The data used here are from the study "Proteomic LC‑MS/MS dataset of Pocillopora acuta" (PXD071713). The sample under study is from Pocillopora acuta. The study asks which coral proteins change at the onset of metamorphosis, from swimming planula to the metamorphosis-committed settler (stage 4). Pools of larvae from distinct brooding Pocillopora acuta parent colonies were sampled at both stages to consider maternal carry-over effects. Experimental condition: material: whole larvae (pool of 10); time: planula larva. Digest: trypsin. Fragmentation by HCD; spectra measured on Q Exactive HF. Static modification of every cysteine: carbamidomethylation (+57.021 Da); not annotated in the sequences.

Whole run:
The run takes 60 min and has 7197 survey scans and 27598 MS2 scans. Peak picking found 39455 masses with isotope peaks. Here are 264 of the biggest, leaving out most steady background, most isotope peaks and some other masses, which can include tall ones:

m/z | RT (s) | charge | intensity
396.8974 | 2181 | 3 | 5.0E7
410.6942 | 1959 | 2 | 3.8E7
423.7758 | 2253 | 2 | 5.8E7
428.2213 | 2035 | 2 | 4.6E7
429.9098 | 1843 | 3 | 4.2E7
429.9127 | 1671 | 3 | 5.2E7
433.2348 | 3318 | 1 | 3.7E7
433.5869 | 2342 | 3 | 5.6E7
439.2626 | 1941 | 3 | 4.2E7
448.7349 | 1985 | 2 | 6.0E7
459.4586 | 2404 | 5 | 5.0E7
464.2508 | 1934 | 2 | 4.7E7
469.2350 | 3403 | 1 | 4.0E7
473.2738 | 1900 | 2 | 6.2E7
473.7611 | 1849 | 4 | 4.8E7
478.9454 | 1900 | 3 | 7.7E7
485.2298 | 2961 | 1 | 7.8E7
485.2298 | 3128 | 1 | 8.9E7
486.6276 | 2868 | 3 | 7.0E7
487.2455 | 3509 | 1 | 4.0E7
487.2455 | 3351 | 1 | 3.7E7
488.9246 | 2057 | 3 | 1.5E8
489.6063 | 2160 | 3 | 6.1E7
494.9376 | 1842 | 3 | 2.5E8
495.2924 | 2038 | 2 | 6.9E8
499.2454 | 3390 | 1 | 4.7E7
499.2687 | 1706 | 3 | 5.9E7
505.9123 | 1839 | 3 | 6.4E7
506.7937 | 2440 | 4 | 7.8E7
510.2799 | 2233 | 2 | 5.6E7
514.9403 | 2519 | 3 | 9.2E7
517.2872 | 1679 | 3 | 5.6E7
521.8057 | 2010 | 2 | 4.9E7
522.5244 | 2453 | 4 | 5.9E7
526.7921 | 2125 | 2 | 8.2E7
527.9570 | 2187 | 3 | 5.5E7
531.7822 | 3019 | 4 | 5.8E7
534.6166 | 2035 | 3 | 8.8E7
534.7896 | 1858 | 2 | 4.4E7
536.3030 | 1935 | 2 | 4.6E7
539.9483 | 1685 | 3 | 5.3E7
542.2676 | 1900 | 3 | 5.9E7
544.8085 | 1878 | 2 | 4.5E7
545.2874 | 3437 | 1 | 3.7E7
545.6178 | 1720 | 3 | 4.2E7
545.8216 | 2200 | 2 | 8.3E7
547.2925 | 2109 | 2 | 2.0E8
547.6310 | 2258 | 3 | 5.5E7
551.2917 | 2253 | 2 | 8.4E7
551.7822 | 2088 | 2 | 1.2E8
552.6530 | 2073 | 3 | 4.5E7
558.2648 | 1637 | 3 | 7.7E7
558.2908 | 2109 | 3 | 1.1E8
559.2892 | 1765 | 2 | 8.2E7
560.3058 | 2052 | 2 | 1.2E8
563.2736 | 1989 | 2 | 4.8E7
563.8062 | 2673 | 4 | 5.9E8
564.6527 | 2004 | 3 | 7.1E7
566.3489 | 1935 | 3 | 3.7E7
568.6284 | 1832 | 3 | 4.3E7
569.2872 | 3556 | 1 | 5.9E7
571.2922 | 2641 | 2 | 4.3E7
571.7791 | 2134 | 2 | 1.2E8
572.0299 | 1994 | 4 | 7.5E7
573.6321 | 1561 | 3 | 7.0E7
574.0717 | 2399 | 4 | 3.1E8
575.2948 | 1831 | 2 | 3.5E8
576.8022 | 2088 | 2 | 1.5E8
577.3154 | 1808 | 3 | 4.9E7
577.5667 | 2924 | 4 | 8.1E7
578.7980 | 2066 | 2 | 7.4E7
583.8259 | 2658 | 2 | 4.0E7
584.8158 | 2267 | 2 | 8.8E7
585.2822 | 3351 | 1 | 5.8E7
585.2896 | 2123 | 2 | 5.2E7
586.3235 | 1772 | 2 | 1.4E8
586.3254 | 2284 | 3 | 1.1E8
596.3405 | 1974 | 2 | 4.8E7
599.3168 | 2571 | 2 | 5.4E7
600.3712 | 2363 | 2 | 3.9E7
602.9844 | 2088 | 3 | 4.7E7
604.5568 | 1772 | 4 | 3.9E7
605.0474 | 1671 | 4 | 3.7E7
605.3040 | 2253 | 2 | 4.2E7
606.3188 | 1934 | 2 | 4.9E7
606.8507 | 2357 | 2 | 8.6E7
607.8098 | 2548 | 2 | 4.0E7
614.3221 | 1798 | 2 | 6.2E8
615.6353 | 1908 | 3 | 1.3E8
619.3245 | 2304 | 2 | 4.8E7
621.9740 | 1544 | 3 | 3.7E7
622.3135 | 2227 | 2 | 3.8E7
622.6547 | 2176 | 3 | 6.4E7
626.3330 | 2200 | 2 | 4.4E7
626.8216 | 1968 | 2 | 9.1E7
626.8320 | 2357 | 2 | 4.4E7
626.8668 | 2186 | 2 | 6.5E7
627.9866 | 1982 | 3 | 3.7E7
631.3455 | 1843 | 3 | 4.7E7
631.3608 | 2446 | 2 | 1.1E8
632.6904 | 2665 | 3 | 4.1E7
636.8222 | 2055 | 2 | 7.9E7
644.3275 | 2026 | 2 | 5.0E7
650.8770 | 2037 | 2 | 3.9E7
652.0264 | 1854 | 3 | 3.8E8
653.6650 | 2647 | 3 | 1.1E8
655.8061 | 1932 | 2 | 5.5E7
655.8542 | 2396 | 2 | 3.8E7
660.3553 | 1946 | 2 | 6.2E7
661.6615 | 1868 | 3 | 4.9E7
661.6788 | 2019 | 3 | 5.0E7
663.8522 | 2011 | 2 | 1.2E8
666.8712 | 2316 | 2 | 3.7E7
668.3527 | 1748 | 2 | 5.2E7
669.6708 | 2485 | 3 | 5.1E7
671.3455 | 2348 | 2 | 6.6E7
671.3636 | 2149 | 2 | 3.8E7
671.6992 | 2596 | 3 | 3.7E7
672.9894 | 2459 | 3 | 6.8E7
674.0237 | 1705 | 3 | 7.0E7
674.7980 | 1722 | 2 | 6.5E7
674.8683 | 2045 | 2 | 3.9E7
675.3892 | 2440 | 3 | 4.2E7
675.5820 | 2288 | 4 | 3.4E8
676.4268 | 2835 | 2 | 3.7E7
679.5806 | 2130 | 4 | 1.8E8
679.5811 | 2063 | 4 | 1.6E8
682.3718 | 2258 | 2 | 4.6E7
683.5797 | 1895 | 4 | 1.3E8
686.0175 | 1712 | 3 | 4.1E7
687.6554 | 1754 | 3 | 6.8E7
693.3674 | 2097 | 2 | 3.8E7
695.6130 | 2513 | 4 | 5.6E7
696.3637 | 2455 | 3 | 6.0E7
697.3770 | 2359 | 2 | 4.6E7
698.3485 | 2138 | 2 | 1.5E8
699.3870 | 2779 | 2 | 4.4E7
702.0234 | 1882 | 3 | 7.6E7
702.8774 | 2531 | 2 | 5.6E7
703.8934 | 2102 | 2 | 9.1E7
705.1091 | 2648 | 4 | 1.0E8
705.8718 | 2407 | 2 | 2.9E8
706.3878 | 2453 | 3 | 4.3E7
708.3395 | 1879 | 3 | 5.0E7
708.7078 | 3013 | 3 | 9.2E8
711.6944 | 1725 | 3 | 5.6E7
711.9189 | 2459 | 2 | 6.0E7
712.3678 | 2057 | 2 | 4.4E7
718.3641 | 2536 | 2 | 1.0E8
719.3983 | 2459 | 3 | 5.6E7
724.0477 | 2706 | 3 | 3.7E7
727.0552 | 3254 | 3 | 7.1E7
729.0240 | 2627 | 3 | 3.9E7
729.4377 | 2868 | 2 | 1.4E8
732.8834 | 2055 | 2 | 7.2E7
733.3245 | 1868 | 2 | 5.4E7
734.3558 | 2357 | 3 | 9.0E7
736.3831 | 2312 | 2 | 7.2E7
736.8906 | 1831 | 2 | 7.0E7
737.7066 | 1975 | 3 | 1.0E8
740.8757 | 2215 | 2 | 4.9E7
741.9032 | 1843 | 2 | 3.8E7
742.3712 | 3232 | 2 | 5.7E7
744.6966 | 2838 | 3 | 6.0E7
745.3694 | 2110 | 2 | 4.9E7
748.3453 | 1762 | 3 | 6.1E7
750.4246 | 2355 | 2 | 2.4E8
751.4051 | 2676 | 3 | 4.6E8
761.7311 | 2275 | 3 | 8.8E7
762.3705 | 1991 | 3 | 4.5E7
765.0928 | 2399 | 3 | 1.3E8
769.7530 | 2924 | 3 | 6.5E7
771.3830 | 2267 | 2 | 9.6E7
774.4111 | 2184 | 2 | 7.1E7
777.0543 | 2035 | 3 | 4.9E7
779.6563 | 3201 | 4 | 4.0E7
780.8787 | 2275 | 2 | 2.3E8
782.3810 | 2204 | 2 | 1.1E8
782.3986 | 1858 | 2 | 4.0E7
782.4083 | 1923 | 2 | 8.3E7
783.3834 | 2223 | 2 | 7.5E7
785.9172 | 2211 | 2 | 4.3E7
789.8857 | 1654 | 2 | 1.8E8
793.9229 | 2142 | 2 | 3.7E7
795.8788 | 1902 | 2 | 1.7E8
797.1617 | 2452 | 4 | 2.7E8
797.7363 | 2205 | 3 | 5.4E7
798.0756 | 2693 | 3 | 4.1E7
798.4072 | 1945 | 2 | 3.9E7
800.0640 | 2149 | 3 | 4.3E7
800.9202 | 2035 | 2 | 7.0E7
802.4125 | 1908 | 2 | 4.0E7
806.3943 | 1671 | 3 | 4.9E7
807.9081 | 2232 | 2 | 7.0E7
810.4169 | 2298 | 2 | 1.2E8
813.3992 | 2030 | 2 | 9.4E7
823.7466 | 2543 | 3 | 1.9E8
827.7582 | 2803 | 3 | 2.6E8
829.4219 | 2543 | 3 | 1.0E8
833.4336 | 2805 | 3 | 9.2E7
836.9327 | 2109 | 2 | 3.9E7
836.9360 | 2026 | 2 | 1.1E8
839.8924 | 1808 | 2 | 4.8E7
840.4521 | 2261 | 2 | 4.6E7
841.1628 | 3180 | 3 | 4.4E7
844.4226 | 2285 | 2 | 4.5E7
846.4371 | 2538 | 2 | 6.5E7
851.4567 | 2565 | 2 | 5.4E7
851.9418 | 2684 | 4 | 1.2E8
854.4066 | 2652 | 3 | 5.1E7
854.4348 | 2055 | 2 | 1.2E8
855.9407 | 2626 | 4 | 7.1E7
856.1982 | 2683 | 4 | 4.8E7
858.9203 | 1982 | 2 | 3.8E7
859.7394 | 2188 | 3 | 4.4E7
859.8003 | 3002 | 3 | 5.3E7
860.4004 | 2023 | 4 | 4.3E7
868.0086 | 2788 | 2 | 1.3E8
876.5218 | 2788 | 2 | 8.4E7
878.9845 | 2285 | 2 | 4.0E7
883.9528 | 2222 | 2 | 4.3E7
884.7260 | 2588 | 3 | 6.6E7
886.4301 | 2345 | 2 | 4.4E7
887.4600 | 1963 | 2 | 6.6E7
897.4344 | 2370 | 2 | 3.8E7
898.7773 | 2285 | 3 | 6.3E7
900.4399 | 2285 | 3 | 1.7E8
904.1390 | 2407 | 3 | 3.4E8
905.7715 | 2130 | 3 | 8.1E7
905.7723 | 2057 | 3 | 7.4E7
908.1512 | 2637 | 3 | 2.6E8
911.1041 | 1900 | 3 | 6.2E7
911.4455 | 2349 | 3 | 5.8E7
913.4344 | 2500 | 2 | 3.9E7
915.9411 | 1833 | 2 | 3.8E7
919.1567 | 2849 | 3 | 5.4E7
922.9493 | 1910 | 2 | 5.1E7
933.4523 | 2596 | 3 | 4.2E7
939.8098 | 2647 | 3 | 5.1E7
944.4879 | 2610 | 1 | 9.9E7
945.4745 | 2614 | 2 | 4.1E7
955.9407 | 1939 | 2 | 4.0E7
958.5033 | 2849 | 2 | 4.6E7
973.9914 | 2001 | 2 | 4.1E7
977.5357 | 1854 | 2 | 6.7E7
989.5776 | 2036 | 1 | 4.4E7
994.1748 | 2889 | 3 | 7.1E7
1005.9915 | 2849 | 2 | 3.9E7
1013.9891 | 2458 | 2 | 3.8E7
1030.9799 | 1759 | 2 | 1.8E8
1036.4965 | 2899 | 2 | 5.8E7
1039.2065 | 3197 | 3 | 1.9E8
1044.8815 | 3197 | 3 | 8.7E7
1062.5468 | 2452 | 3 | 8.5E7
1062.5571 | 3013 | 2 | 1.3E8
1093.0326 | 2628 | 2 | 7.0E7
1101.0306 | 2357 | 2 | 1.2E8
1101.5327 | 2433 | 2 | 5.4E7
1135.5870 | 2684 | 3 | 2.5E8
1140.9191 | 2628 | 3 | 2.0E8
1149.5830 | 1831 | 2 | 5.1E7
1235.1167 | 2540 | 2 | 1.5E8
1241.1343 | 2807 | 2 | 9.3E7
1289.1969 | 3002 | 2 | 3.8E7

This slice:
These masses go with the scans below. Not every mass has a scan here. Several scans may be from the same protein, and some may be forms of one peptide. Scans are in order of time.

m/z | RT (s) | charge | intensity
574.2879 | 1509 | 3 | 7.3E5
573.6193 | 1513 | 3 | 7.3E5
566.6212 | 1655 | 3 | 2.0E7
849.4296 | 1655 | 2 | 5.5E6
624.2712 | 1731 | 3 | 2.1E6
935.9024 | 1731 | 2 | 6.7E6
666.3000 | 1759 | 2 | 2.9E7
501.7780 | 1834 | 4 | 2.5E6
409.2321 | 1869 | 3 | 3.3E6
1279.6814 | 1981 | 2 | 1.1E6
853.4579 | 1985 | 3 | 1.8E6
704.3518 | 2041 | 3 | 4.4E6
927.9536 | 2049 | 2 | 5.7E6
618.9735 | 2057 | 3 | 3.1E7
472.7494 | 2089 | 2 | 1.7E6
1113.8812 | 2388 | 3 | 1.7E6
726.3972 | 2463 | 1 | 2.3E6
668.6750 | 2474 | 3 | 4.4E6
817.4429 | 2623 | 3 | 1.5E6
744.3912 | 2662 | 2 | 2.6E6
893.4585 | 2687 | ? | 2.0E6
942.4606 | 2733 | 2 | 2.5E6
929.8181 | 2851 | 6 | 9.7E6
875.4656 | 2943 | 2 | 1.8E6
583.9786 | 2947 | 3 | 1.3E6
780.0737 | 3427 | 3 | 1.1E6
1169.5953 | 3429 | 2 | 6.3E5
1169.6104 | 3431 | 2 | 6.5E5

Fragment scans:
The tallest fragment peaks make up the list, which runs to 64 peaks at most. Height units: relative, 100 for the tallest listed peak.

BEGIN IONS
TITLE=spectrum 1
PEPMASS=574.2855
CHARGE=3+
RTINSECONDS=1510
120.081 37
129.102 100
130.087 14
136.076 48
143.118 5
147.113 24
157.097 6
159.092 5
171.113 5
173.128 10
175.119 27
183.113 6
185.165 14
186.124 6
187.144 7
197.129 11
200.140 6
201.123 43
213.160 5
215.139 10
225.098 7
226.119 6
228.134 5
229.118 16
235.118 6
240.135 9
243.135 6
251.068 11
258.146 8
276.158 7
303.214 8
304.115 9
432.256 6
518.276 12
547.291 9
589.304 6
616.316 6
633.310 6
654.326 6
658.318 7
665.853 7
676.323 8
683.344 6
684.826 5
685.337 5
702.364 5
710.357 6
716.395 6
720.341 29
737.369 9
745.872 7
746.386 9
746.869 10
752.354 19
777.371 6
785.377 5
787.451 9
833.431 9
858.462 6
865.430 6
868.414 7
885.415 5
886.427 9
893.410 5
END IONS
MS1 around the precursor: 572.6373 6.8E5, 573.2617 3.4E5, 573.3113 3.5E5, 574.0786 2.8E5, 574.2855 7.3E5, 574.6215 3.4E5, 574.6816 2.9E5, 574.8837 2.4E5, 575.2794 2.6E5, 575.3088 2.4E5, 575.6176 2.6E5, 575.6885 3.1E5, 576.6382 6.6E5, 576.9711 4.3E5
Ranking:
  DLAQDKNTISDLEEK at M+2, high, 99%
Annotation:
* 129.102 = y1-H2O
* 201.123 = a2
* 720.341 = y6
* 147.113 = y1
* 229.118 = b2
* 130.087 = y1-NH3
* 518.276 = y4
* 886.427 = b8
* 833.431 = y7
* 258.146 = y2-H2O
* 276.158 = y2
* 868.414 = b8-H2O
* 745.872 = y13^2
* 710.357 = y12^2
* 633.310 = y5
* 785.377 = b7

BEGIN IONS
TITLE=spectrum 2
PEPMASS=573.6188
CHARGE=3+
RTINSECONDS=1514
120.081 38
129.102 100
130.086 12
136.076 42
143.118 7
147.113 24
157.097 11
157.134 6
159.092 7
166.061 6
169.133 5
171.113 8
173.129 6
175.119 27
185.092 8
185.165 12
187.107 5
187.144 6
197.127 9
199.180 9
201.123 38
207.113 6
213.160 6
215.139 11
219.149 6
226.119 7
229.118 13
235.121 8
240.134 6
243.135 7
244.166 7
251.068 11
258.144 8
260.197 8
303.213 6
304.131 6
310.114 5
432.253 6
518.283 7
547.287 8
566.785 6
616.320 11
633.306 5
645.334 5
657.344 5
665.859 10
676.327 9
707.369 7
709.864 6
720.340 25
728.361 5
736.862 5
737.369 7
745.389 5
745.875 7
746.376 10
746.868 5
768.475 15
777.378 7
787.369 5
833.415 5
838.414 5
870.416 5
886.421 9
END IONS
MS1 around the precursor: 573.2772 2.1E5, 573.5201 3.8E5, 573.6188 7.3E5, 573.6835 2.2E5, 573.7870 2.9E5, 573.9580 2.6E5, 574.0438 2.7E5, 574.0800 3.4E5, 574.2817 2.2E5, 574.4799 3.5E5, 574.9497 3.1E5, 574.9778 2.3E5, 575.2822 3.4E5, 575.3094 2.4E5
Ranking:
  DLAQDKNTISDLEEK, fairly high, 90%
Annotation:
* 129.102 = y1-H2O
* 201.123 = a2
* 720.340 = y6
* 147.113 = y1
* 229.118 = b2
* 130.086 = y1-NH3
* 746.376 = y13^2 isotope
* 886.421 = b8
* 258.144 = y2-H2O
* 737.369 = y13-NH3^2
* 518.283 = y4
* 745.875 = y13^2
* 633.306 = y5
* 736.862 = y13-H2O^2
* 833.415 = y7

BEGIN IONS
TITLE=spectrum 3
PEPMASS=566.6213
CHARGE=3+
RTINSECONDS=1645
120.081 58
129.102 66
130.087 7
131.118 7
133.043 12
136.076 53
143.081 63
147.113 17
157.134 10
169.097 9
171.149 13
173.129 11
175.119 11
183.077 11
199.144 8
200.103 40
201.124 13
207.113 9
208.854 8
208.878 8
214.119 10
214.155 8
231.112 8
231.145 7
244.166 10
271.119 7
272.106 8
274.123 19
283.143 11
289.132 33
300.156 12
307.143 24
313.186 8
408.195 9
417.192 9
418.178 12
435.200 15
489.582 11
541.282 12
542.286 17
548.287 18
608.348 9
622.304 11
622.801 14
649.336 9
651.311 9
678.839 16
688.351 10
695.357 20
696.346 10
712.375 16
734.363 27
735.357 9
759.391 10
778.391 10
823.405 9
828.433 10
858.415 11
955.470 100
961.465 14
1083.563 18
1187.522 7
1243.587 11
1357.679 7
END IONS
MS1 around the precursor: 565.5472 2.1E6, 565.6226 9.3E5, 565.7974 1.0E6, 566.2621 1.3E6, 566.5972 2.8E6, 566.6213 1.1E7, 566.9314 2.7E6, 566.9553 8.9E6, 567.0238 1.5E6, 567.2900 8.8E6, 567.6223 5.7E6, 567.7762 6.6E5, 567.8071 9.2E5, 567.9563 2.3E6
Ranking:
  AAAQICKPYFLQCK, high, 99%
Annotation:
* 955.470 = y7
* 129.102 = y1-H2O
* 143.081 = b2
* 120.081 = imm F
* 136.076 = imm Y
* 200.103 = internal AQ
* 289.132 = y2-H2O
* 734.363 = y11-NH3^2
* 307.143 = y2
* 695.357 = y5
* 274.123 = internal IC
* 1083.563 = y8
* 548.287 = y4
* 147.113 = y1
* 542.286 = y8^2
* 678.839 = y10^2
* 435.200 = y3
* 622.801 = y9^2 isotope
* 133.043 = imm C(cam)
* 418.178 = y3-NH3
* 858.415 = y6
* 622.304 = y9^2
* 1243.587 = y9
* 214.119 = b3
* 778.391 = y12^2
* 649.336 = internal PYFLQ
* 408.195 = internal PYF
* 823.405 = b8-NH3
* 417.192 = y3-H2O
* 313.186 = internal AQI
* 130.087 = y1-NH3

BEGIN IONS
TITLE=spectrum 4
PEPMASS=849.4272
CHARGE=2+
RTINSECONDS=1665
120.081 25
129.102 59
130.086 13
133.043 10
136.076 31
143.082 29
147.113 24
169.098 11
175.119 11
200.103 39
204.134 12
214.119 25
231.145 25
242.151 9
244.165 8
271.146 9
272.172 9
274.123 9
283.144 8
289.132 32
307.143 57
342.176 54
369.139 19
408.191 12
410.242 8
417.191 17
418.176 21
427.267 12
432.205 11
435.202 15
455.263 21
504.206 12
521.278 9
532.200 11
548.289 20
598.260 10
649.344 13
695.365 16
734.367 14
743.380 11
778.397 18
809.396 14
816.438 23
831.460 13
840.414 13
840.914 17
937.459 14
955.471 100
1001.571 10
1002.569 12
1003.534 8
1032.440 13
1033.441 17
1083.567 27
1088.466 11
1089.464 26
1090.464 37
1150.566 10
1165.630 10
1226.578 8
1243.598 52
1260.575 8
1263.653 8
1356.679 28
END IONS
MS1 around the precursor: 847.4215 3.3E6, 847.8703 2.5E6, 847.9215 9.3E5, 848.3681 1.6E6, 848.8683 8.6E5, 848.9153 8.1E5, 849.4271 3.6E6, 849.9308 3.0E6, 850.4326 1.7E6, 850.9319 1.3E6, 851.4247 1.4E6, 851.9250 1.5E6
Same neutral mass as scan 3, at another charge and at about the same time. Shared peaks include scan 3's y1, y2, y3, y4, y7, y8, y9 and y12^2.
Ranking:
  AAAQICKPYFLQCK, high, 99%
Annotation:
* 955.471 = y7
* 129.102 = y1-H2O
* 307.143 = y2
* 342.176 = b4
* 1243.598 = y9
* 200.103 = internal AQ
* 289.132 = y2-H2O
* 136.076 = imm Y
* 143.082 = b2
* 1356.679 = y10
* 1083.567 = y8
* 120.081 = imm F
* 214.119 = b3
* 147.113 = y1
* 418.176 = y3-NH3
* 455.263 = b5
* 548.289 = y4
* 778.397 = y12^2
* 840.914 = precursor-NH3^2
* 417.191 = y3-H2O
* 435.202 = y3
* 734.367 = y11-NH3^2
* 130.086 = y1-NH3
* 408.191 = internal PYF
* 427.267 = a5
* 743.380 = b7
* 1150.566 = b10
* 133.043 = imm C(cam)
* 598.260 = b6-NH3
* 242.151 = internal QI
* 274.123 = internal IC
* 521.278 = internal PYFL
* 1226.578 = y9-NH3
* 1263.653 = b11

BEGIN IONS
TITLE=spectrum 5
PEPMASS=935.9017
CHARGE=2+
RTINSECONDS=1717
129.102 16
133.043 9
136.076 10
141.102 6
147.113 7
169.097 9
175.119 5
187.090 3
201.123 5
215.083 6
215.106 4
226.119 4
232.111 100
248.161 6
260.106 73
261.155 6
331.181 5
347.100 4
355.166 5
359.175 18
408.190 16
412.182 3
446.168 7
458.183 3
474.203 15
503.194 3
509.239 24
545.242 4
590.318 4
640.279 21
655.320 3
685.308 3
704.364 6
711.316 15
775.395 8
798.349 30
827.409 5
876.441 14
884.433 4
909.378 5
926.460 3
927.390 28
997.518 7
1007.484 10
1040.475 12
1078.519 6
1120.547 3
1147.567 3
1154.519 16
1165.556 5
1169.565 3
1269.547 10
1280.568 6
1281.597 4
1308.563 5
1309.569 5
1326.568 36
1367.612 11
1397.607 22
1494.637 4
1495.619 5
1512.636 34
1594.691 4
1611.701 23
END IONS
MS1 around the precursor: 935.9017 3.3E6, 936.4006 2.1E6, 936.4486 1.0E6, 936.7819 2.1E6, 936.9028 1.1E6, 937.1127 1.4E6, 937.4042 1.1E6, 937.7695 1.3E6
Ranking:
  CVVDAGDNLESAMTCTK, high, 99%
Annotation:
* 232.111 = a2
* 260.106 = b2
* 1326.568 = y12
* 1512.636 = y14
* 798.349 = y7
* 927.390 = y8
* 509.239 = y4
* 1611.701 = y15
* 1397.607 = y13
* 640.279 = y5
* 359.175 = b3
* 129.102 = y1-H2O
* 408.190 = y3
* 1154.519 = y10
* 711.316 = y6
* 474.203 = b4
* 1040.475 = y9
* 1269.547 = y11
* 133.043 = a1
* 147.113 = y1
* 248.161 = y2
* 1309.569 = y12-H2O isotope
* 909.378 = y8-H2O
* 1308.563 = y12-H2O
* 331.181 = a3
* 545.242 = b5

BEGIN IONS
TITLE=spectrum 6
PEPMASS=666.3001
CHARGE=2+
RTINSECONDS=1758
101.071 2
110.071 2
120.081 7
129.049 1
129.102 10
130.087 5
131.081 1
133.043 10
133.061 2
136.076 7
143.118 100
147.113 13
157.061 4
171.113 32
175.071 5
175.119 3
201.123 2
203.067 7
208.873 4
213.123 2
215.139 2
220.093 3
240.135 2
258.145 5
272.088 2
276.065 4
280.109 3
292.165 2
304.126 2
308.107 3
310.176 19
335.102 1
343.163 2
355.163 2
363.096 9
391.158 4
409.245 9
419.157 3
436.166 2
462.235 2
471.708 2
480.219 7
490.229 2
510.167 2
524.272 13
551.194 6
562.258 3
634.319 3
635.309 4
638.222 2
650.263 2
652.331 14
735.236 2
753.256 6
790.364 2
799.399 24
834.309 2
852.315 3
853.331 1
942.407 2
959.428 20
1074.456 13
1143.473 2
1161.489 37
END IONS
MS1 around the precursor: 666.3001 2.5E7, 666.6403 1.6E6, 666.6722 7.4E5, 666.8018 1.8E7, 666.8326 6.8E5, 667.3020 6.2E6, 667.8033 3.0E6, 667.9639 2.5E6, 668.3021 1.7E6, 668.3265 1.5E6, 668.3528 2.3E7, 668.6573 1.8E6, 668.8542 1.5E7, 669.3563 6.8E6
Ranking:
  GISDCFQDVYK, high, 99%
Annotation:
* 143.118 = a2
* 1161.489 = y9
* 171.113 = b2
* 799.399 = y6
* 959.428 = y7
* 310.176 = y2
* 652.331 = y5
* 1074.456 = y8
* 524.272 = y4
* 147.113 = y1
* 129.102 = y1-H2O
* 133.043 = imm C(cam)
* 409.245 = y3
* 363.096 = internal SDC
* 480.219 = y7^2
* 136.076 = imm Y
* 120.081 = imm F
* 203.067 = internal SD
* 551.194 = internal DCFQ
* 130.087 = y1-NH3
* 175.071 = internal SD-CO
* 258.145 = b3
* 635.309 = y5-NH3
* 276.065 = internal DC
* 280.109 = internal CF-CO
* 308.107 = internal CF
* 634.319 = y5-H2O
* 942.407 = y7-NH3
* 343.163 = internal QDV
* 490.229 = internal FQDV
* 292.165 = y2-H2O
* 355.163 = b4-H2O
* 101.071 = imm Q
* 510.167 = internal SDCF
* 201.123 = internal IS
* 1143.473 = y9-H2O
* 436.166 = internal CFQ
* 471.708 = y7-NH3^2
* 240.135 = b3-H2O

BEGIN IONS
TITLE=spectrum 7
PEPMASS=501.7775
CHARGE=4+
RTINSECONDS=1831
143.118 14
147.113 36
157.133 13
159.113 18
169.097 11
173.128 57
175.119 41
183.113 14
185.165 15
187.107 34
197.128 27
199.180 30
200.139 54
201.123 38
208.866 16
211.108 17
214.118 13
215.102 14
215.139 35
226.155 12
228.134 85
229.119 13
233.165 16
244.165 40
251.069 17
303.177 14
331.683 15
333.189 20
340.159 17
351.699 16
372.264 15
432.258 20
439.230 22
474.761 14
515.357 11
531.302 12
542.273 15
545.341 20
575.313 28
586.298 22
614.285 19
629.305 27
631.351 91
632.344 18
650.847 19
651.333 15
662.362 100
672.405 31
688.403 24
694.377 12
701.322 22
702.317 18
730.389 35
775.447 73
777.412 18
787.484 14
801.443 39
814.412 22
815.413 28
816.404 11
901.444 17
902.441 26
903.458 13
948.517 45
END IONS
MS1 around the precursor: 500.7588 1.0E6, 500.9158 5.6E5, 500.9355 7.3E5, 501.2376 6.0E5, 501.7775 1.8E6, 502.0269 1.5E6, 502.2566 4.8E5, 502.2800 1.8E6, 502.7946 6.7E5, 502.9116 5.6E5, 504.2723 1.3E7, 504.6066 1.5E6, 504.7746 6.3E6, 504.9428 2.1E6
Ranking:
  YKPAGNVVNLFESNVKPK, fairly high, 90%
Annotation:
* 948.517 = y8
* 244.165 = y2
* 801.443 = y7
* 147.113 = y1
* 730.389 = b7
* 672.405 = y6
* 372.264 = y3
* 474.761 = y8^2
* 226.155 = y2-H2O
* 531.302 = y9^2

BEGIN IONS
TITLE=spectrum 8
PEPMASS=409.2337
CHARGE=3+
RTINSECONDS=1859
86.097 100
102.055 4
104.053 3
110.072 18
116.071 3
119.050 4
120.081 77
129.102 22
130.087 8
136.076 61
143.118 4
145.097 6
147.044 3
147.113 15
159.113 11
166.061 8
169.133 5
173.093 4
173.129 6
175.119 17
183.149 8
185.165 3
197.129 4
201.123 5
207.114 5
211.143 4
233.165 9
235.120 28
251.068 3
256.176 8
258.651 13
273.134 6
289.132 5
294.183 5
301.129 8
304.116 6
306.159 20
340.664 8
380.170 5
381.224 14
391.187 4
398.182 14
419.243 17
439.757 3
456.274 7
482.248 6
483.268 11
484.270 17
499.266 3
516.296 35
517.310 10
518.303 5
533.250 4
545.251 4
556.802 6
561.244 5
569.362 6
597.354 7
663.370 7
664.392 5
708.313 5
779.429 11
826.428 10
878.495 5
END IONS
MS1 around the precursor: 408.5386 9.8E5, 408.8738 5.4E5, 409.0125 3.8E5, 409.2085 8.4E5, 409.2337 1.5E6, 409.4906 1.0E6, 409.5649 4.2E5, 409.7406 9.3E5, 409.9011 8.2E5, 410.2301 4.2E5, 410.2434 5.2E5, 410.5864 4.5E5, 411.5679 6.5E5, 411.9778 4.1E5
Ranking:
  IFSVDKEIFK, high, 99%
Annotation:
* 86.097 = imm L/I
* 120.081 = imm F
* 129.102 = y1-H2O
* 147.113 = y1
* 779.429 = y6
* 483.268 = y8^2
* 233.165 = a2
* 130.087 = y1-NH3
* 556.802 = y9^2
* 294.183 = y2
* 878.495 = y7
* 102.055 = imm E
* 439.757 = y7^2

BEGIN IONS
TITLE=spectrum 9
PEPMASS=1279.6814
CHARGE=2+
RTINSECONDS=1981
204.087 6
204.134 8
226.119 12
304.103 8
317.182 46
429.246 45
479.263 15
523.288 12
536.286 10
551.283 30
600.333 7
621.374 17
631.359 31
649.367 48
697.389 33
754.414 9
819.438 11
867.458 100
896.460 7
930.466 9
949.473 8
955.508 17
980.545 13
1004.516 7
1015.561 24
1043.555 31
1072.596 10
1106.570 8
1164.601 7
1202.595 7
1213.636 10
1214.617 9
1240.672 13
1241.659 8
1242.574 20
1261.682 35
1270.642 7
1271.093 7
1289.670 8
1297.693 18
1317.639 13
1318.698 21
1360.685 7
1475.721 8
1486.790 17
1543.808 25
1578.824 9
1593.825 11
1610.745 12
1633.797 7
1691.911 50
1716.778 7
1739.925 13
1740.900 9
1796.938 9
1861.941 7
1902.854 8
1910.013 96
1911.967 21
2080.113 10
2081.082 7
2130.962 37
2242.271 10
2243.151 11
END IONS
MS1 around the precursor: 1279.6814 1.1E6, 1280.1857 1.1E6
Ranking:
  GPAGPVGLP[Oxidation]GPVGPAGP[Oxidation]PALP[Oxidation]GPP[Oxidation]GIP[Oxidation]GK, very low, 35%
  GPAGPVGLP[Oxidation]GPVGPAGPP[Oxidation]ALP[Oxidation]GPP[Oxidation]GIP[Oxidation]GK, very low, 35%
  something else, very low, 30%
The doubt is over which residue is modified.
Annotation under the best match:
* 867.458 = y9
* 1910.013 = y21
* 1691.911 = b20
* 649.367 = b8
* 317.182 = y3
* 1261.682 = y13
* 697.389 = y7
* 631.359 = b8-H2O
* 551.283 = internal P[Oxidation]GPP[Oxidation]GI
* 1543.808 = y17
* 1015.561 = b12
* 1318.698 = y14
* 1297.693 = b16
* 621.374 = a8
* 1486.790 = y16
* 955.508 = y21^2
* 479.263 = b6
* 980.545 = y10
* 1240.672 = b15
* 1739.925 = y19
* 226.119 = b3
* 819.438 = b10
* 2080.113 = y23
* 536.286 = b7
* 1578.824 = b19
* 754.414 = y8
* 1796.938 = y20
* 204.134 = y2
* 600.333 = y6

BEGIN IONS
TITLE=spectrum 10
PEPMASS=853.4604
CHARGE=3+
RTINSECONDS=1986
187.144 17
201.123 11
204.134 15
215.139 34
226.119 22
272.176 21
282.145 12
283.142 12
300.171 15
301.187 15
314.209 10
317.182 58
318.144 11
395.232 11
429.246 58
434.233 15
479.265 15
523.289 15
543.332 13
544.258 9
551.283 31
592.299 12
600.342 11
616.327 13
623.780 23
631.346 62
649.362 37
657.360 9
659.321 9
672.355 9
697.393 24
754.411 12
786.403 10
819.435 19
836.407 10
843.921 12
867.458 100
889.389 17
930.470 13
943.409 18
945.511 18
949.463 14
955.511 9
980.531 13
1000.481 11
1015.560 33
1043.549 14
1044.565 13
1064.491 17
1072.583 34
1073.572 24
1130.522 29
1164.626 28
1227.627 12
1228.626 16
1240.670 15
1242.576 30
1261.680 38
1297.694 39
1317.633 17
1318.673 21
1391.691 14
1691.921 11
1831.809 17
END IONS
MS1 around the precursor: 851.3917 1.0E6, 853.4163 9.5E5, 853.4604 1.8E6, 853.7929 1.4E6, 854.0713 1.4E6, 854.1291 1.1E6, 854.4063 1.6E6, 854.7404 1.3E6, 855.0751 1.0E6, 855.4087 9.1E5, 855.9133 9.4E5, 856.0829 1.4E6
Ranking:
  GPAGPVGLP[Oxidation]GPVGPAGPP[Oxidation]ALP[Oxidation]GPP[Oxidation]GIP[Oxidation]GK, medium, 70%
  something else, very low, 30%
Annotation:
* 867.458 = y9
* 631.346 = y13^2
* 317.182 = y3
* 1297.694 = b16
* 1261.680 = y13
* 649.362 = b8
* 1072.583 = b13
* 1015.560 = b12
* 551.283 = internal P[Oxidation]GPP[Oxidation]GI
* 1164.626 = y12
* 697.393 = y7
* 226.119 = b3
* 819.435 = b10
* 434.233 = y9^2
* 204.134 = y2
* 479.265 = b6
* 1240.670 = b15
* 980.531 = y10
* 282.145 = internal PP[Oxidation]A
* 283.142 = b4
* 754.411 = y8
* 1691.921 = b20
* 395.232 = internal PP[Oxidation]AL
* 600.342 = y6
* 955.511 = y21^2

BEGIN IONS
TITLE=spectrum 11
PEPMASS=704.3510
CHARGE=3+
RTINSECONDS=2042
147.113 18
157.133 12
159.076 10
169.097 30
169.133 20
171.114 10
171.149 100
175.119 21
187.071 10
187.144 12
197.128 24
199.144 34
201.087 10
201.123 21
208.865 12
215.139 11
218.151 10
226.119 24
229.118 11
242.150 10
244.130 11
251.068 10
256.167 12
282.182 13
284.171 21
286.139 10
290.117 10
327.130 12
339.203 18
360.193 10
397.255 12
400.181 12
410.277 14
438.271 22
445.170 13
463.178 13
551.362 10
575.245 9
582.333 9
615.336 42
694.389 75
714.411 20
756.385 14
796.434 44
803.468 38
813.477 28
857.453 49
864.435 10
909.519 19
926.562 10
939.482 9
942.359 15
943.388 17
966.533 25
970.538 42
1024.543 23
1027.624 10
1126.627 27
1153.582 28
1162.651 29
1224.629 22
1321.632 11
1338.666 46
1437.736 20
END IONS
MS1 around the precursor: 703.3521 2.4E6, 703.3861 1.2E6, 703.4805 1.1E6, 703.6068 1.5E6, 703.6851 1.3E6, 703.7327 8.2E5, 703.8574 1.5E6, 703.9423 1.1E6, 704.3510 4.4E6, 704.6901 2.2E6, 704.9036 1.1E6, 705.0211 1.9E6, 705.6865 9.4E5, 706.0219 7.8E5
Ranking:
  VVGESAMVNAEDIGNEVIHK, high, 99%
Annotation:
* 171.149 = a2
* 1338.666 = y12
* 796.434 = y7
* 199.144 = b2
* 1153.582 = y10
* 1024.543 = y9
* 1224.629 = y11
* 284.171 = y2
* 1437.736 = y13
* 909.519 = y8
* 147.113 = y1
* 400.181 = internal DIGN
* 256.167 = b3
* 397.255 = y3
* 1321.632 = y12-NH3
* 290.117 = internal SAM
* 286.139 = internal VGE
Probable second peptide in the scan: PAIGVIYPPPEVR/2 at m/z 704.40, with b2 169.097, y1 175.119, b3 282.182, b4 339.203, b5 438.271, y6 694.389, y7 857.453, y8 970.538, y10 1126.627

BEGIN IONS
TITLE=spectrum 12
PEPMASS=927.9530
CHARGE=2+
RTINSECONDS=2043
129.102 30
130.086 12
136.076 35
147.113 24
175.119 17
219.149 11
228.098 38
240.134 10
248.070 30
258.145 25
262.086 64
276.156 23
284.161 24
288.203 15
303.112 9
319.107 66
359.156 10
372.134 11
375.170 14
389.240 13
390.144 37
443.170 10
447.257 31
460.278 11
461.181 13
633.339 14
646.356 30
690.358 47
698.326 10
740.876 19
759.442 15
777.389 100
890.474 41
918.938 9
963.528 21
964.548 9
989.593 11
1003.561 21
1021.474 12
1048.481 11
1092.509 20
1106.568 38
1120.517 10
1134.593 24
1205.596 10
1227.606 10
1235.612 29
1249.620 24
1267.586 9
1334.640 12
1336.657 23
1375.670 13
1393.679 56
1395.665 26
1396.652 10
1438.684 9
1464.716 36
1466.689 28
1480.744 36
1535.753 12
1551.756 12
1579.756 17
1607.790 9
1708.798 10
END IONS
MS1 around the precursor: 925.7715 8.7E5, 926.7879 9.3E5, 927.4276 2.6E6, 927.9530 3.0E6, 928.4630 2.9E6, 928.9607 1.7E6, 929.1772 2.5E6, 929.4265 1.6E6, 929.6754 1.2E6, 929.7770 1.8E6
Ranking:
  TCIPSFREEFQAIEK, high, 99%
Annotation:
* 262.086 = b2
* 1480.744 = y12
* 129.102 = y1-H2O
* 1466.689 = b12
* 258.145 = y2-H2O
* 147.113 = y1
* 276.156 = y2
* 1092.509 = a9
* 740.876 = y12^2
* 1579.756 = b13
* 375.170 = b3
* 389.240 = y3
* 1551.756 = a13
* 130.086 = y1-NH3
* 460.278 = y4
* 1708.798 = b14
* 698.326 = b11^2
* 1120.517 = b9
* 1267.586 = b10
* 1438.684 = a12

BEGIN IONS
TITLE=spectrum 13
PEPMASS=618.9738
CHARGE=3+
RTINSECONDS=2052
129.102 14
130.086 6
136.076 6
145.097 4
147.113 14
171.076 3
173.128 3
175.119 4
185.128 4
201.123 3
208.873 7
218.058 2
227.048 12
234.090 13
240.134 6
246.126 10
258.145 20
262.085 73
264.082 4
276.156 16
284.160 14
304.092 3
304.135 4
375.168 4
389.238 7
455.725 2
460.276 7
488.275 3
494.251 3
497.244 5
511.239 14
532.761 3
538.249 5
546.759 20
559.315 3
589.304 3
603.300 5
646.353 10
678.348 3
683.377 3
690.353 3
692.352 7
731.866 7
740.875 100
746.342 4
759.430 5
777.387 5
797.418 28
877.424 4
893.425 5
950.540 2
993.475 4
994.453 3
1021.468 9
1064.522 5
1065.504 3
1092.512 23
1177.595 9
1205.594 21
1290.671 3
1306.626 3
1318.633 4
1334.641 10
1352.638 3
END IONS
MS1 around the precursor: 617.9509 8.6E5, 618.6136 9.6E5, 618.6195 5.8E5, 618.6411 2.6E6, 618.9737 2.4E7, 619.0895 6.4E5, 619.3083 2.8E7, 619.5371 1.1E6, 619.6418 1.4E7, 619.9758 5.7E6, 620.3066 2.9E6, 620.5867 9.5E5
Same neutral mass as scan 12, in a different charge state and at about the same time. Shared peaks include that scan's b2, b3, y1, y2, y3, y4 and y12^2.
Ranking:
  TCIPSFREEFQAIEK, high, 99%
Annotation:
* 740.875 = y12^2
* 262.085 = b2
* 797.418 = y13^2
* 258.145 = y2-H2O
* 276.156 = y2
* 129.102 = y1-H2O
* 147.113 = y1
* 234.090 = a2
* 731.866 = y12-H2O^2
* 692.352 = y11^2
* 460.276 = y4
* 389.238 = y3
* 130.086 = y1-NH3
* 497.244 = y8^2
* 877.424 = y14^2
* 746.342 = internal PSFREE
* 375.168 = b3
* 993.475 = y8
* 185.128 = internal AI
* 494.251 = y12^3

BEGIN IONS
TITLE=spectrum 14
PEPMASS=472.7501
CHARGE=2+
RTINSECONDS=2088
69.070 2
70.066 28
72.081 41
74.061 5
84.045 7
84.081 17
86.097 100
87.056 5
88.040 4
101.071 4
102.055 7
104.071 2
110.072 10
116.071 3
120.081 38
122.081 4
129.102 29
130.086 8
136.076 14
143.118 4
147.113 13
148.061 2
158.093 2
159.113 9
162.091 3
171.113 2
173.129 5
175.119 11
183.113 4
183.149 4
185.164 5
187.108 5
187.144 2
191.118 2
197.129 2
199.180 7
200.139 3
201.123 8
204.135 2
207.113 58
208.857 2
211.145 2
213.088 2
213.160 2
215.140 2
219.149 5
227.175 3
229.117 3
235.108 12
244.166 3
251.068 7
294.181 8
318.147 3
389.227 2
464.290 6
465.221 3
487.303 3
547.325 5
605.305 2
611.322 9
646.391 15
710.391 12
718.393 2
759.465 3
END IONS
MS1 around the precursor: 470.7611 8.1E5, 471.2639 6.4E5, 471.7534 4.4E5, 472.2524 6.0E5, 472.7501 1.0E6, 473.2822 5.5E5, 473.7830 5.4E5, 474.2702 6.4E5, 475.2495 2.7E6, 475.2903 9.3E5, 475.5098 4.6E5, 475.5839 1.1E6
Ranking:
  SFVM[Oxidation]GLFK, high, 99%
Annotation:
* 86.097 = imm L/I
* 207.113 = a2
* 72.081 = imm V
* 120.081 = imm F
* 129.102 = y1-H2O
* 84.081 = imm K-NH3
* 646.391 = y6-CH4SO
* 147.113 = y1
* 710.391 = y6
* 235.108 = b2
* 611.322 = y5
* 130.086 = y1-NH3
* 294.181 = y2
* 464.290 = y4
* 547.325 = y5-CH4SO
* 143.118 = internal GL-CO
* 318.147 = internal M[Oxidation]GL
* 171.113 = internal GL

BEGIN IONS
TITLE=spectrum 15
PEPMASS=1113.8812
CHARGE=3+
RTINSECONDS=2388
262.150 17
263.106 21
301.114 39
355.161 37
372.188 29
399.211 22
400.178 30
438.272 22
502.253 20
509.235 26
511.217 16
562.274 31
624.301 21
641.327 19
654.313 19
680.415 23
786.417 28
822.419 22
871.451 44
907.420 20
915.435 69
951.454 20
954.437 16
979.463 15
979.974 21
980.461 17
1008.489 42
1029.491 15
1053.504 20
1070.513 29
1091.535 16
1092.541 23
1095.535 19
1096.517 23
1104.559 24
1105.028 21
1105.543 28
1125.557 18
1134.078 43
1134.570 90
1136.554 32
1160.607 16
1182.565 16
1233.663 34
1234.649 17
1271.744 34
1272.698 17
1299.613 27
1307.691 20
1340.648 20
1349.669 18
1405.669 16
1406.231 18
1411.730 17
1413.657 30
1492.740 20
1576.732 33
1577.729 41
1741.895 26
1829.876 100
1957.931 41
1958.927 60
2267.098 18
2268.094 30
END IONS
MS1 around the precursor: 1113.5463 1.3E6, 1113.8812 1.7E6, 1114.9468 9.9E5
Ranking:
  ADNVQLSENVPLVGAPGVYNYQGEFIYHSR at M+3, high, 98%
Annotation:
* 1829.876 = y15
* 915.435 = y15^2
* 1958.927 = y17 isotope
* 1134.078 = y20^2
* 1008.489 = y8
* 1577.729 = y12 isotope
* 1957.931 = y17
* 301.114 = b3
* 1576.732 = y12
* 1136.554 = y9
* 562.274 = y4
* 1413.657 = y11
* 2268.094 = y20 isotope
* 400.178 = b4
* 372.188 = a4
* 1070.513 = b10
* 1299.613 = y10
* 399.211 = y3
* 438.272 = internal PLVGA
* 822.419 = y6
* 624.301 = b6-NH3
* 951.454 = y7
* 1053.504 = b10-NH3
* 641.327 = b6
* 2267.098 = y20
* 1125.557 = y20-NH3^2
* 262.150 = y2
* 511.217 = b5-NH3
* 979.463 = y17^2

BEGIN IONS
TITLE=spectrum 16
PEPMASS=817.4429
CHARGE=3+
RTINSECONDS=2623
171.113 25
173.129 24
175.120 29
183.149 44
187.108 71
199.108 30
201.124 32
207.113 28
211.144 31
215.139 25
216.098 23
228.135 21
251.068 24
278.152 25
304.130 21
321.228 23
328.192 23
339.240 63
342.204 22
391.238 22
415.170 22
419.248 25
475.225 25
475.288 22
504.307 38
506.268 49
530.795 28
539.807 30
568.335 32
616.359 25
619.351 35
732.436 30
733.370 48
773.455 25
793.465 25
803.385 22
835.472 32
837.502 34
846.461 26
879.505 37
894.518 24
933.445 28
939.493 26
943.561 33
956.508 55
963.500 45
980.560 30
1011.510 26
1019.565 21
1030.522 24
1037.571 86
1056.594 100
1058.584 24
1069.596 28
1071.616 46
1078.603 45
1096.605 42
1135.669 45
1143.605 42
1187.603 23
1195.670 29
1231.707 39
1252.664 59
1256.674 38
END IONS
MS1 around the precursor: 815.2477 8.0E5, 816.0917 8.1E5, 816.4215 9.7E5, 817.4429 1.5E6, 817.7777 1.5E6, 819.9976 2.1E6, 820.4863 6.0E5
Ranking:
  NYHFQIINLLHPILPESSSVK at M+1, fairly high, 85%
  something else, very low, 15%
Annotation:
* 1056.594 = y10
* 733.370 = y7
* 963.500 = b16-NH3^2
* 1143.605 = b9
* 1256.674 = b10
* 846.461 = y8
* 1030.522 = b8
* 803.385 = b6
* 415.170 = b3

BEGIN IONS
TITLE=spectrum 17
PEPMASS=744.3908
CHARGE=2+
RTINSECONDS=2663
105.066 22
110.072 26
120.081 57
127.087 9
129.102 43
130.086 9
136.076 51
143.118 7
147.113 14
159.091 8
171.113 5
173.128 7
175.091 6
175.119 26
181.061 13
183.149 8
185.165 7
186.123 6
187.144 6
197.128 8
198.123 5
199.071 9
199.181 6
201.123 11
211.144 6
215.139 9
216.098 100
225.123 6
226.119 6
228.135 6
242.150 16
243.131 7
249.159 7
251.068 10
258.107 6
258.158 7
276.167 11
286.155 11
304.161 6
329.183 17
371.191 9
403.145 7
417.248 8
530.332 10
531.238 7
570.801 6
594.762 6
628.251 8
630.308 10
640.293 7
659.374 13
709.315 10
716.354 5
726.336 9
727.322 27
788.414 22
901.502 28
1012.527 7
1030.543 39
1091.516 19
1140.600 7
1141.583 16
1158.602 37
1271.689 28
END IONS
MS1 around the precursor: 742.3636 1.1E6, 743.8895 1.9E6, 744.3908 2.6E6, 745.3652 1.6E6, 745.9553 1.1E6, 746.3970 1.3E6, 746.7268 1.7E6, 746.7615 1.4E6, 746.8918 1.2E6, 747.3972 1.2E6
Ranking:
  SQIQELEELLER at M+1, high, 99%
Annotation:
* 216.098 = b2
* 1030.543 = y8
* 1158.602 = y9
* 901.502 = y7
* 1271.689 = y10
* 175.119 = y1
* 788.414 = y6
* 329.183 = b3
* 242.150 = internal QI
* 1141.583 = y9-NH3
* 659.374 = y5
* 286.155 = y2-H2O
* 530.332 = y4
* 199.071 = b2-NH3
* 371.191 = internal IQE
* 417.248 = y3
* 1012.527 = y8-H2O
* 1140.600 = y9-H2O
* 304.161 = y2
* 258.107 = internal QE
* 570.801 = y9-H2O^2

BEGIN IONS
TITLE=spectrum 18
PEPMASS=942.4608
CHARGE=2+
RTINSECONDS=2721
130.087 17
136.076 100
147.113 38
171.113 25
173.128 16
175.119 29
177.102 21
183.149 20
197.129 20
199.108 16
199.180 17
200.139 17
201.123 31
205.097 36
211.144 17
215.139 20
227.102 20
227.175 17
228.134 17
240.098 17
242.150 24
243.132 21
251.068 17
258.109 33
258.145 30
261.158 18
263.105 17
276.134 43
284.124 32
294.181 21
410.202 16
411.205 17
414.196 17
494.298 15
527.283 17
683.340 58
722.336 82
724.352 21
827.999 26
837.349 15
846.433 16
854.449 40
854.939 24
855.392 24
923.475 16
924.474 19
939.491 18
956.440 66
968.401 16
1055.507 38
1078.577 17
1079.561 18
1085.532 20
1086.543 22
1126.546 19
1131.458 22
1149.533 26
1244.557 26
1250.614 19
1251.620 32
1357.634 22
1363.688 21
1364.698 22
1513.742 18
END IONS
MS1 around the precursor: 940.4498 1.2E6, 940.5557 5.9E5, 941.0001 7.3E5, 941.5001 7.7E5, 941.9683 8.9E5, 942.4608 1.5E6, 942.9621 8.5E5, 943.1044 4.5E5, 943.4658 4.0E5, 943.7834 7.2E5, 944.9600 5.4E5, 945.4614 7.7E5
Ranking:
  EGAIGVILYMDPEDYAK, high, 99%
Annotation:
* 136.076 = imm Y
* 722.336 = y6
* 147.113 = y1
* 258.109 = b3
* 201.123 = y2-NH3
* 1244.557 = y10
* 242.150 = internal GAI
* 1357.634 = y11
* 1131.458 = y9
* 1513.742 = y13
* 200.139 = y2-H2O
* 130.087 = y1-NH3
* 527.283 = b6
* 240.098 = b3-H2O
* 410.202 = b5-H2O
* 968.401 = y8

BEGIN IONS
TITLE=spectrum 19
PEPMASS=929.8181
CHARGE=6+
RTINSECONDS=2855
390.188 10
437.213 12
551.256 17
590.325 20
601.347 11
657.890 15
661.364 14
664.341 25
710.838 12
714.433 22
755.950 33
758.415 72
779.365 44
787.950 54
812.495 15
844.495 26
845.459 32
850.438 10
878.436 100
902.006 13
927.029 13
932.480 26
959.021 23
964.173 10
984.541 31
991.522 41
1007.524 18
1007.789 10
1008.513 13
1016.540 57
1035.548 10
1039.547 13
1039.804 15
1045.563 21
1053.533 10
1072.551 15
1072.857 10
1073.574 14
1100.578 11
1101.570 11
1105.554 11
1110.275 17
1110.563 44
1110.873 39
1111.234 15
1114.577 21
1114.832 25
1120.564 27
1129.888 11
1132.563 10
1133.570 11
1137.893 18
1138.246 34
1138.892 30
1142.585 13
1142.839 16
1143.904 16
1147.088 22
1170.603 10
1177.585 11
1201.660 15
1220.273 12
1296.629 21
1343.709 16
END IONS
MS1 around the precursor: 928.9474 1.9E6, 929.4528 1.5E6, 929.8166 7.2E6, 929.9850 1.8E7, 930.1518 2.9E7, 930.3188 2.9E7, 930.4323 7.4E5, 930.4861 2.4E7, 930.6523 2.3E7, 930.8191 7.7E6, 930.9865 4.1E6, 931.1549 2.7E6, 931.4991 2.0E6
Ranking: unknown

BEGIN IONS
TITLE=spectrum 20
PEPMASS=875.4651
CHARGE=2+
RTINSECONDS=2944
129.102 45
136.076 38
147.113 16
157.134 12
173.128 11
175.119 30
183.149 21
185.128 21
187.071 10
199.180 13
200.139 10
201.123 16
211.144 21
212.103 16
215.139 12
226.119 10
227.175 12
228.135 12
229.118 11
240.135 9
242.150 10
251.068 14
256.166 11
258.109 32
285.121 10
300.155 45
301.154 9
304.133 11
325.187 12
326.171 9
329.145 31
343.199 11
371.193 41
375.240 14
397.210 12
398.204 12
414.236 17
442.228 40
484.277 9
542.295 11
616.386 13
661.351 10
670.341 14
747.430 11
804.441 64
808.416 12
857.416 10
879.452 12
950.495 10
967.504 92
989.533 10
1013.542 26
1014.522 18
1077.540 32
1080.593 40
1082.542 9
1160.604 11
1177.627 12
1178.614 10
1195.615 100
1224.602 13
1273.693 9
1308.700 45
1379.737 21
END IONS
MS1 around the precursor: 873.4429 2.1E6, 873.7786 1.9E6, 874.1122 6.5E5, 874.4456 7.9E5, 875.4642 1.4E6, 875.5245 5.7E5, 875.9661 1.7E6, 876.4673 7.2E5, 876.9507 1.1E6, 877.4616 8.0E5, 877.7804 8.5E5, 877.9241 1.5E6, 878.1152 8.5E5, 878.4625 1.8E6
Ranking:
  LADAAIDIYGMAAVLSR, high, 99%
Annotation:
* 1195.615 = y11
* 967.504 = y9
* 804.441 = y8
* 1308.700 = y12
* 300.155 = b3
* 371.193 = b4
* 1080.593 = y10
* 442.228 = b5
* 136.076 = imm Y
* 258.109 = internal ADA
* 329.145 = internal ADAA
* 175.119 = y1
* 185.128 = b2
* 1379.737 = y13
* 414.236 = a5
* 201.123 = internal LS
* 670.341 = b7
* 157.134 = a2
* 173.128 = internal LS-CO
* 256.166 = internal AAI
* 343.199 = a4
* 229.118 = internal ID
* 187.071 = internal AD
* 242.150 = internal AAV

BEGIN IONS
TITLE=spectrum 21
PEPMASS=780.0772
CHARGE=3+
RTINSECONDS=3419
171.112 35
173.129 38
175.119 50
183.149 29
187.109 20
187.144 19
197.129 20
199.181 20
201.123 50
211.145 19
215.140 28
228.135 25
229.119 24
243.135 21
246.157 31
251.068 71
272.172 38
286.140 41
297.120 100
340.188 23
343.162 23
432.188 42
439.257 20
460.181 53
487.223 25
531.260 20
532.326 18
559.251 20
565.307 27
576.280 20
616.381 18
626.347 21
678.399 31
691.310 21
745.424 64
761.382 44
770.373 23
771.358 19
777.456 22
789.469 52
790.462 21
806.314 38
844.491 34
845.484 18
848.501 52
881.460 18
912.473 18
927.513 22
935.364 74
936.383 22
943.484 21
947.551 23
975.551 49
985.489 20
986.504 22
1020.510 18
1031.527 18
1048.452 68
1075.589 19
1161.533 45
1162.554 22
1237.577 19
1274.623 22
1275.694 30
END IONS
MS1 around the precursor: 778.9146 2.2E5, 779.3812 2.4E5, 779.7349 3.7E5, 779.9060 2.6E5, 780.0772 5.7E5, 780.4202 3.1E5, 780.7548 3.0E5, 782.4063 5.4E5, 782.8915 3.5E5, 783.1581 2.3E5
Ranking:
  AVDVGAIPELVLLLEDDNTDAR, high, 99%
Annotation:
* 935.364 = y8
* 1048.452 = y9
* 175.119 = y1
* 1161.533 = y10
* 286.140 = b3
* 806.314 = y7
* 171.112 = b2
* 246.157 = y2
* 228.135 = internal VGA
* 340.188 = internal IPE
* 343.162 = internal DVGA
* 1274.623 = y11
* 691.310 = y6
* 626.347 = b7
* 439.257 = internal PELV
* 559.251 = y5-NH3
* 576.280 = y5

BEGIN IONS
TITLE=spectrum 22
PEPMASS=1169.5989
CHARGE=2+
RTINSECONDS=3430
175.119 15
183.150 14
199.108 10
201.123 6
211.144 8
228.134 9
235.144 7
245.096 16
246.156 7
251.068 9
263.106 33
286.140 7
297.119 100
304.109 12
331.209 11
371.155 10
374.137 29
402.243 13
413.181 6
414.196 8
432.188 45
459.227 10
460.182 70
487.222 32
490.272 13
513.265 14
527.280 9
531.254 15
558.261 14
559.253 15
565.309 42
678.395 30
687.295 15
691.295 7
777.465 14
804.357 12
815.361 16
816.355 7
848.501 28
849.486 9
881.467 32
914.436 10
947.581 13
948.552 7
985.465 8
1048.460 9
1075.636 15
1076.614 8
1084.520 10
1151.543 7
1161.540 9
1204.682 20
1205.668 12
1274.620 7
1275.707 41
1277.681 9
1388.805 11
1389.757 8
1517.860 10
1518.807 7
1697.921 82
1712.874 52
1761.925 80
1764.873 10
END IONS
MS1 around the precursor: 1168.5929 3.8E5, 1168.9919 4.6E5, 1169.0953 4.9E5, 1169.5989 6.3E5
Ranking:
  QGQYVPM[Oxidation]EIAEQVAVIYAGVR at M+1, fairly high, 90%
Annotation:
* 297.119 = b3-NH3
* 1697.921 = y16-CH4SO
* 1761.925 = y16
* 460.182 = b4-NH3
* 565.309 = y5
* 1275.707 = y12
* 881.467 = y16^2
* 487.222 = internal PM[Oxidation]EI
* 678.395 = y6
* 374.137 = internal PM[Oxidation]E
* 848.501 = y8
* 1204.682 = y11
* 245.096 = internal PM[Oxidation]
* 559.253 = b5-NH3
* 1075.636 = y10
* 175.119 = y1
* 558.261 = b5-H2O
* 777.465 = y7
* 947.581 = y9
* 402.243 = y4
* 331.209 = y3
* 1388.805 = y13
* 1517.860 = y14
* 228.134 = internal QV

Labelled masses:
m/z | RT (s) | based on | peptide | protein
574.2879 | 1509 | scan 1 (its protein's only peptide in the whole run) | DLAQDKNTISDLEEK at M+2 | Uncharacterized protein (A0A3M6TKX7) (rests on one peptide)
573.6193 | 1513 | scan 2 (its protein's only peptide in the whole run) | DLAQDKNTISDLEEK | Uncharacterized protein (A0A3M6TKX7) (rests on one peptide)
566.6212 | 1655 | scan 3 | AAAQICKPYFLQCK | IMS import disulfide relay-system CHCH-CHCH-like Cx9C domain-containing protein (A0AAU9WIG2)
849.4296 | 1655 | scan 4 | AAAQICKPYFLQCK | IMS import disulfide relay-system CHCH-CHCH-like Cx9C domain-containing protein (A0AAU9WIG2)
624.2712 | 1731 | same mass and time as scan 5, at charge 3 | CVVDAGDNLESAMTCTK | IMS import disulfide relay-system CHCH-CHCH-like Cx9C domain-containing protein (A0AAU9WIG2)
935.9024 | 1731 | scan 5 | CVVDAGDNLESAMTCTK | IMS import disulfide relay-system CHCH-CHCH-like Cx9C domain-containing protein (A0AAU9WIG2)
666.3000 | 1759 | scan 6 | GISDCFQDVYK | IMS import disulfide relay-system CHCH-CHCH-like Cx9C domain-containing protein (A0AAU9WIG2)
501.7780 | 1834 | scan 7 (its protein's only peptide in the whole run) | YKPAGNVVNLFESNVKPK | Uncharacterized protein (A0A3M6V377) (rests on one peptide)
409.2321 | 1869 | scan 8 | IFSVDKEIFK | Integrin alpha-2 domain-containing protein (A0AAU9WV62)
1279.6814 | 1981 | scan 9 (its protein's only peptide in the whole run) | GPAGPVGLP[Oxidation]GPVGPAGP[Oxidation]PALP[Oxidation]GPP[Oxidation]GIP[Oxidation]GK (only a guess) | Uncharacterized protein (A0AAU9XP74), if the peptide is right (rests on one peptide)
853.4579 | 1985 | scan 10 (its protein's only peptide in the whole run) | GPAGPVGLP[Oxidation]GPVGPAGPP[Oxidation]ALP[Oxidation]GPP[Oxidation]GIP[Oxidation]GK (uncertain) | Uncharacterized protein (A0AAU9XP74), if the peptide is right (rests on one peptide)
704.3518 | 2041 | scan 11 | VVGESAMVNAEDIGNEVIHK | Integrin alpha-2 domain-containing protein (A0AAU9WV62)
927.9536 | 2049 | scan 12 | TCIPSFREEFQAIEK | IMS import disulfide relay-system CHCH-CHCH-like Cx9C domain-containing protein (A0AAU9WIG2)
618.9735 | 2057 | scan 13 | TCIPSFREEFQAIEK | IMS import disulfide relay-system CHCH-CHCH-like Cx9C domain-containing protein (A0AAU9WIG2)
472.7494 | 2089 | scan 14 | SFVM[Oxidation]GLFK | Very long-chain specific acyl-CoA dehydrogenase, mitochondrial (A0A3M6T6K4)
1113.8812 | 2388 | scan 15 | ADNVQLSENVPLVGAPGVYNYQGEFIYHSR at M+3 | Integrin alpha-2 domain-containing protein (A0AAU9WV62)
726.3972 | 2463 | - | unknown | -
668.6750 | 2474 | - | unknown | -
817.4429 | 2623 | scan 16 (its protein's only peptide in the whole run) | NYHFQIINLLHPILPESSSVK at M+1 | Calcyclin-binding protein (A0A3M6TZN8) (rests on one peptide)
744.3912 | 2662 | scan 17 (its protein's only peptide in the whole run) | SQIQELEELLER at M+1 | Uncharacterized protein (A0A3M6TKX7) (rests on one peptide)
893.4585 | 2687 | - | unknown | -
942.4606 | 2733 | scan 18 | EGAIGVILYMDPEDYAK | Glutamate carboxypeptidase II (A0AAU9WAC8)
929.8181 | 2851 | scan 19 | unknown | -
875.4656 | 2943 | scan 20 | LADAAIDIYGMAAVLSR | Very long-chain specific acyl-CoA dehydrogenase, mitochondrial (A0A3M6T6K4)
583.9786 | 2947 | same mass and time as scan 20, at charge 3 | LADAAIDIYGMAAVLSR | Very long-chain specific acyl-CoA dehydrogenase, mitochondrial (A0A3M6T6K4)
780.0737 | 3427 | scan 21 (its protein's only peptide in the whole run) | AVDVGAIPELVLLLEDDNTDAR | Condensin complex subunit 1 C-terminal domain-containing protein (A0A3M6U231) (rests on one peptide)
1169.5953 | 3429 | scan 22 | QGQYVPM[Oxidation]EIAEQVAVIYAGVR at M+1 | ATP synthase subunit alpha (A0AAU9VMV7)
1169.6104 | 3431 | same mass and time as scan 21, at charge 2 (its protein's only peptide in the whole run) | AVDVGAIPELVLLLEDDNTDAR | Condensin complex subunit 1 C-terminal domain-containing protein (A0A3M6U231) (rests on one peptide)

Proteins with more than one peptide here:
- Scans 1, 2 and 17: 2 peptides of Uncharacterized protein (pdam_00001346, A0A3M6TKX7, Pocillopora damicornis). These scans cover residues 547-558 and 615-629 of its 1586 residues.
- Scans 3, 4, 5, 6, 12 and 13: 4 peptides of IMS import disulfide relay-system CHCH-CHCH-like Cx9C domain-containing protein (PMEA_00005946, A0AAU9WIG2, Pocillopora meandrina). These scans cover residues 28-41 and 47-89 of its 94 residues.
- Scans 8, 11 and 15: 3 peptides of Integrin alpha-2 domain-containing protein (PMEA_00012819, A0AAU9WV62, Pocillopora meandrina). These scans cover residues 199-228, 696-705 and 803-822 of its 1080 residues.
- Scans 14 and 20: 2 peptides of Very long-chain specific acyl-CoA dehydrogenase, mitochondrial (pdam_00000914, A0A3M6T6K4, Pocillopora damicornis). These scans cover residues 54-61 and 549-565 of its 635 residues.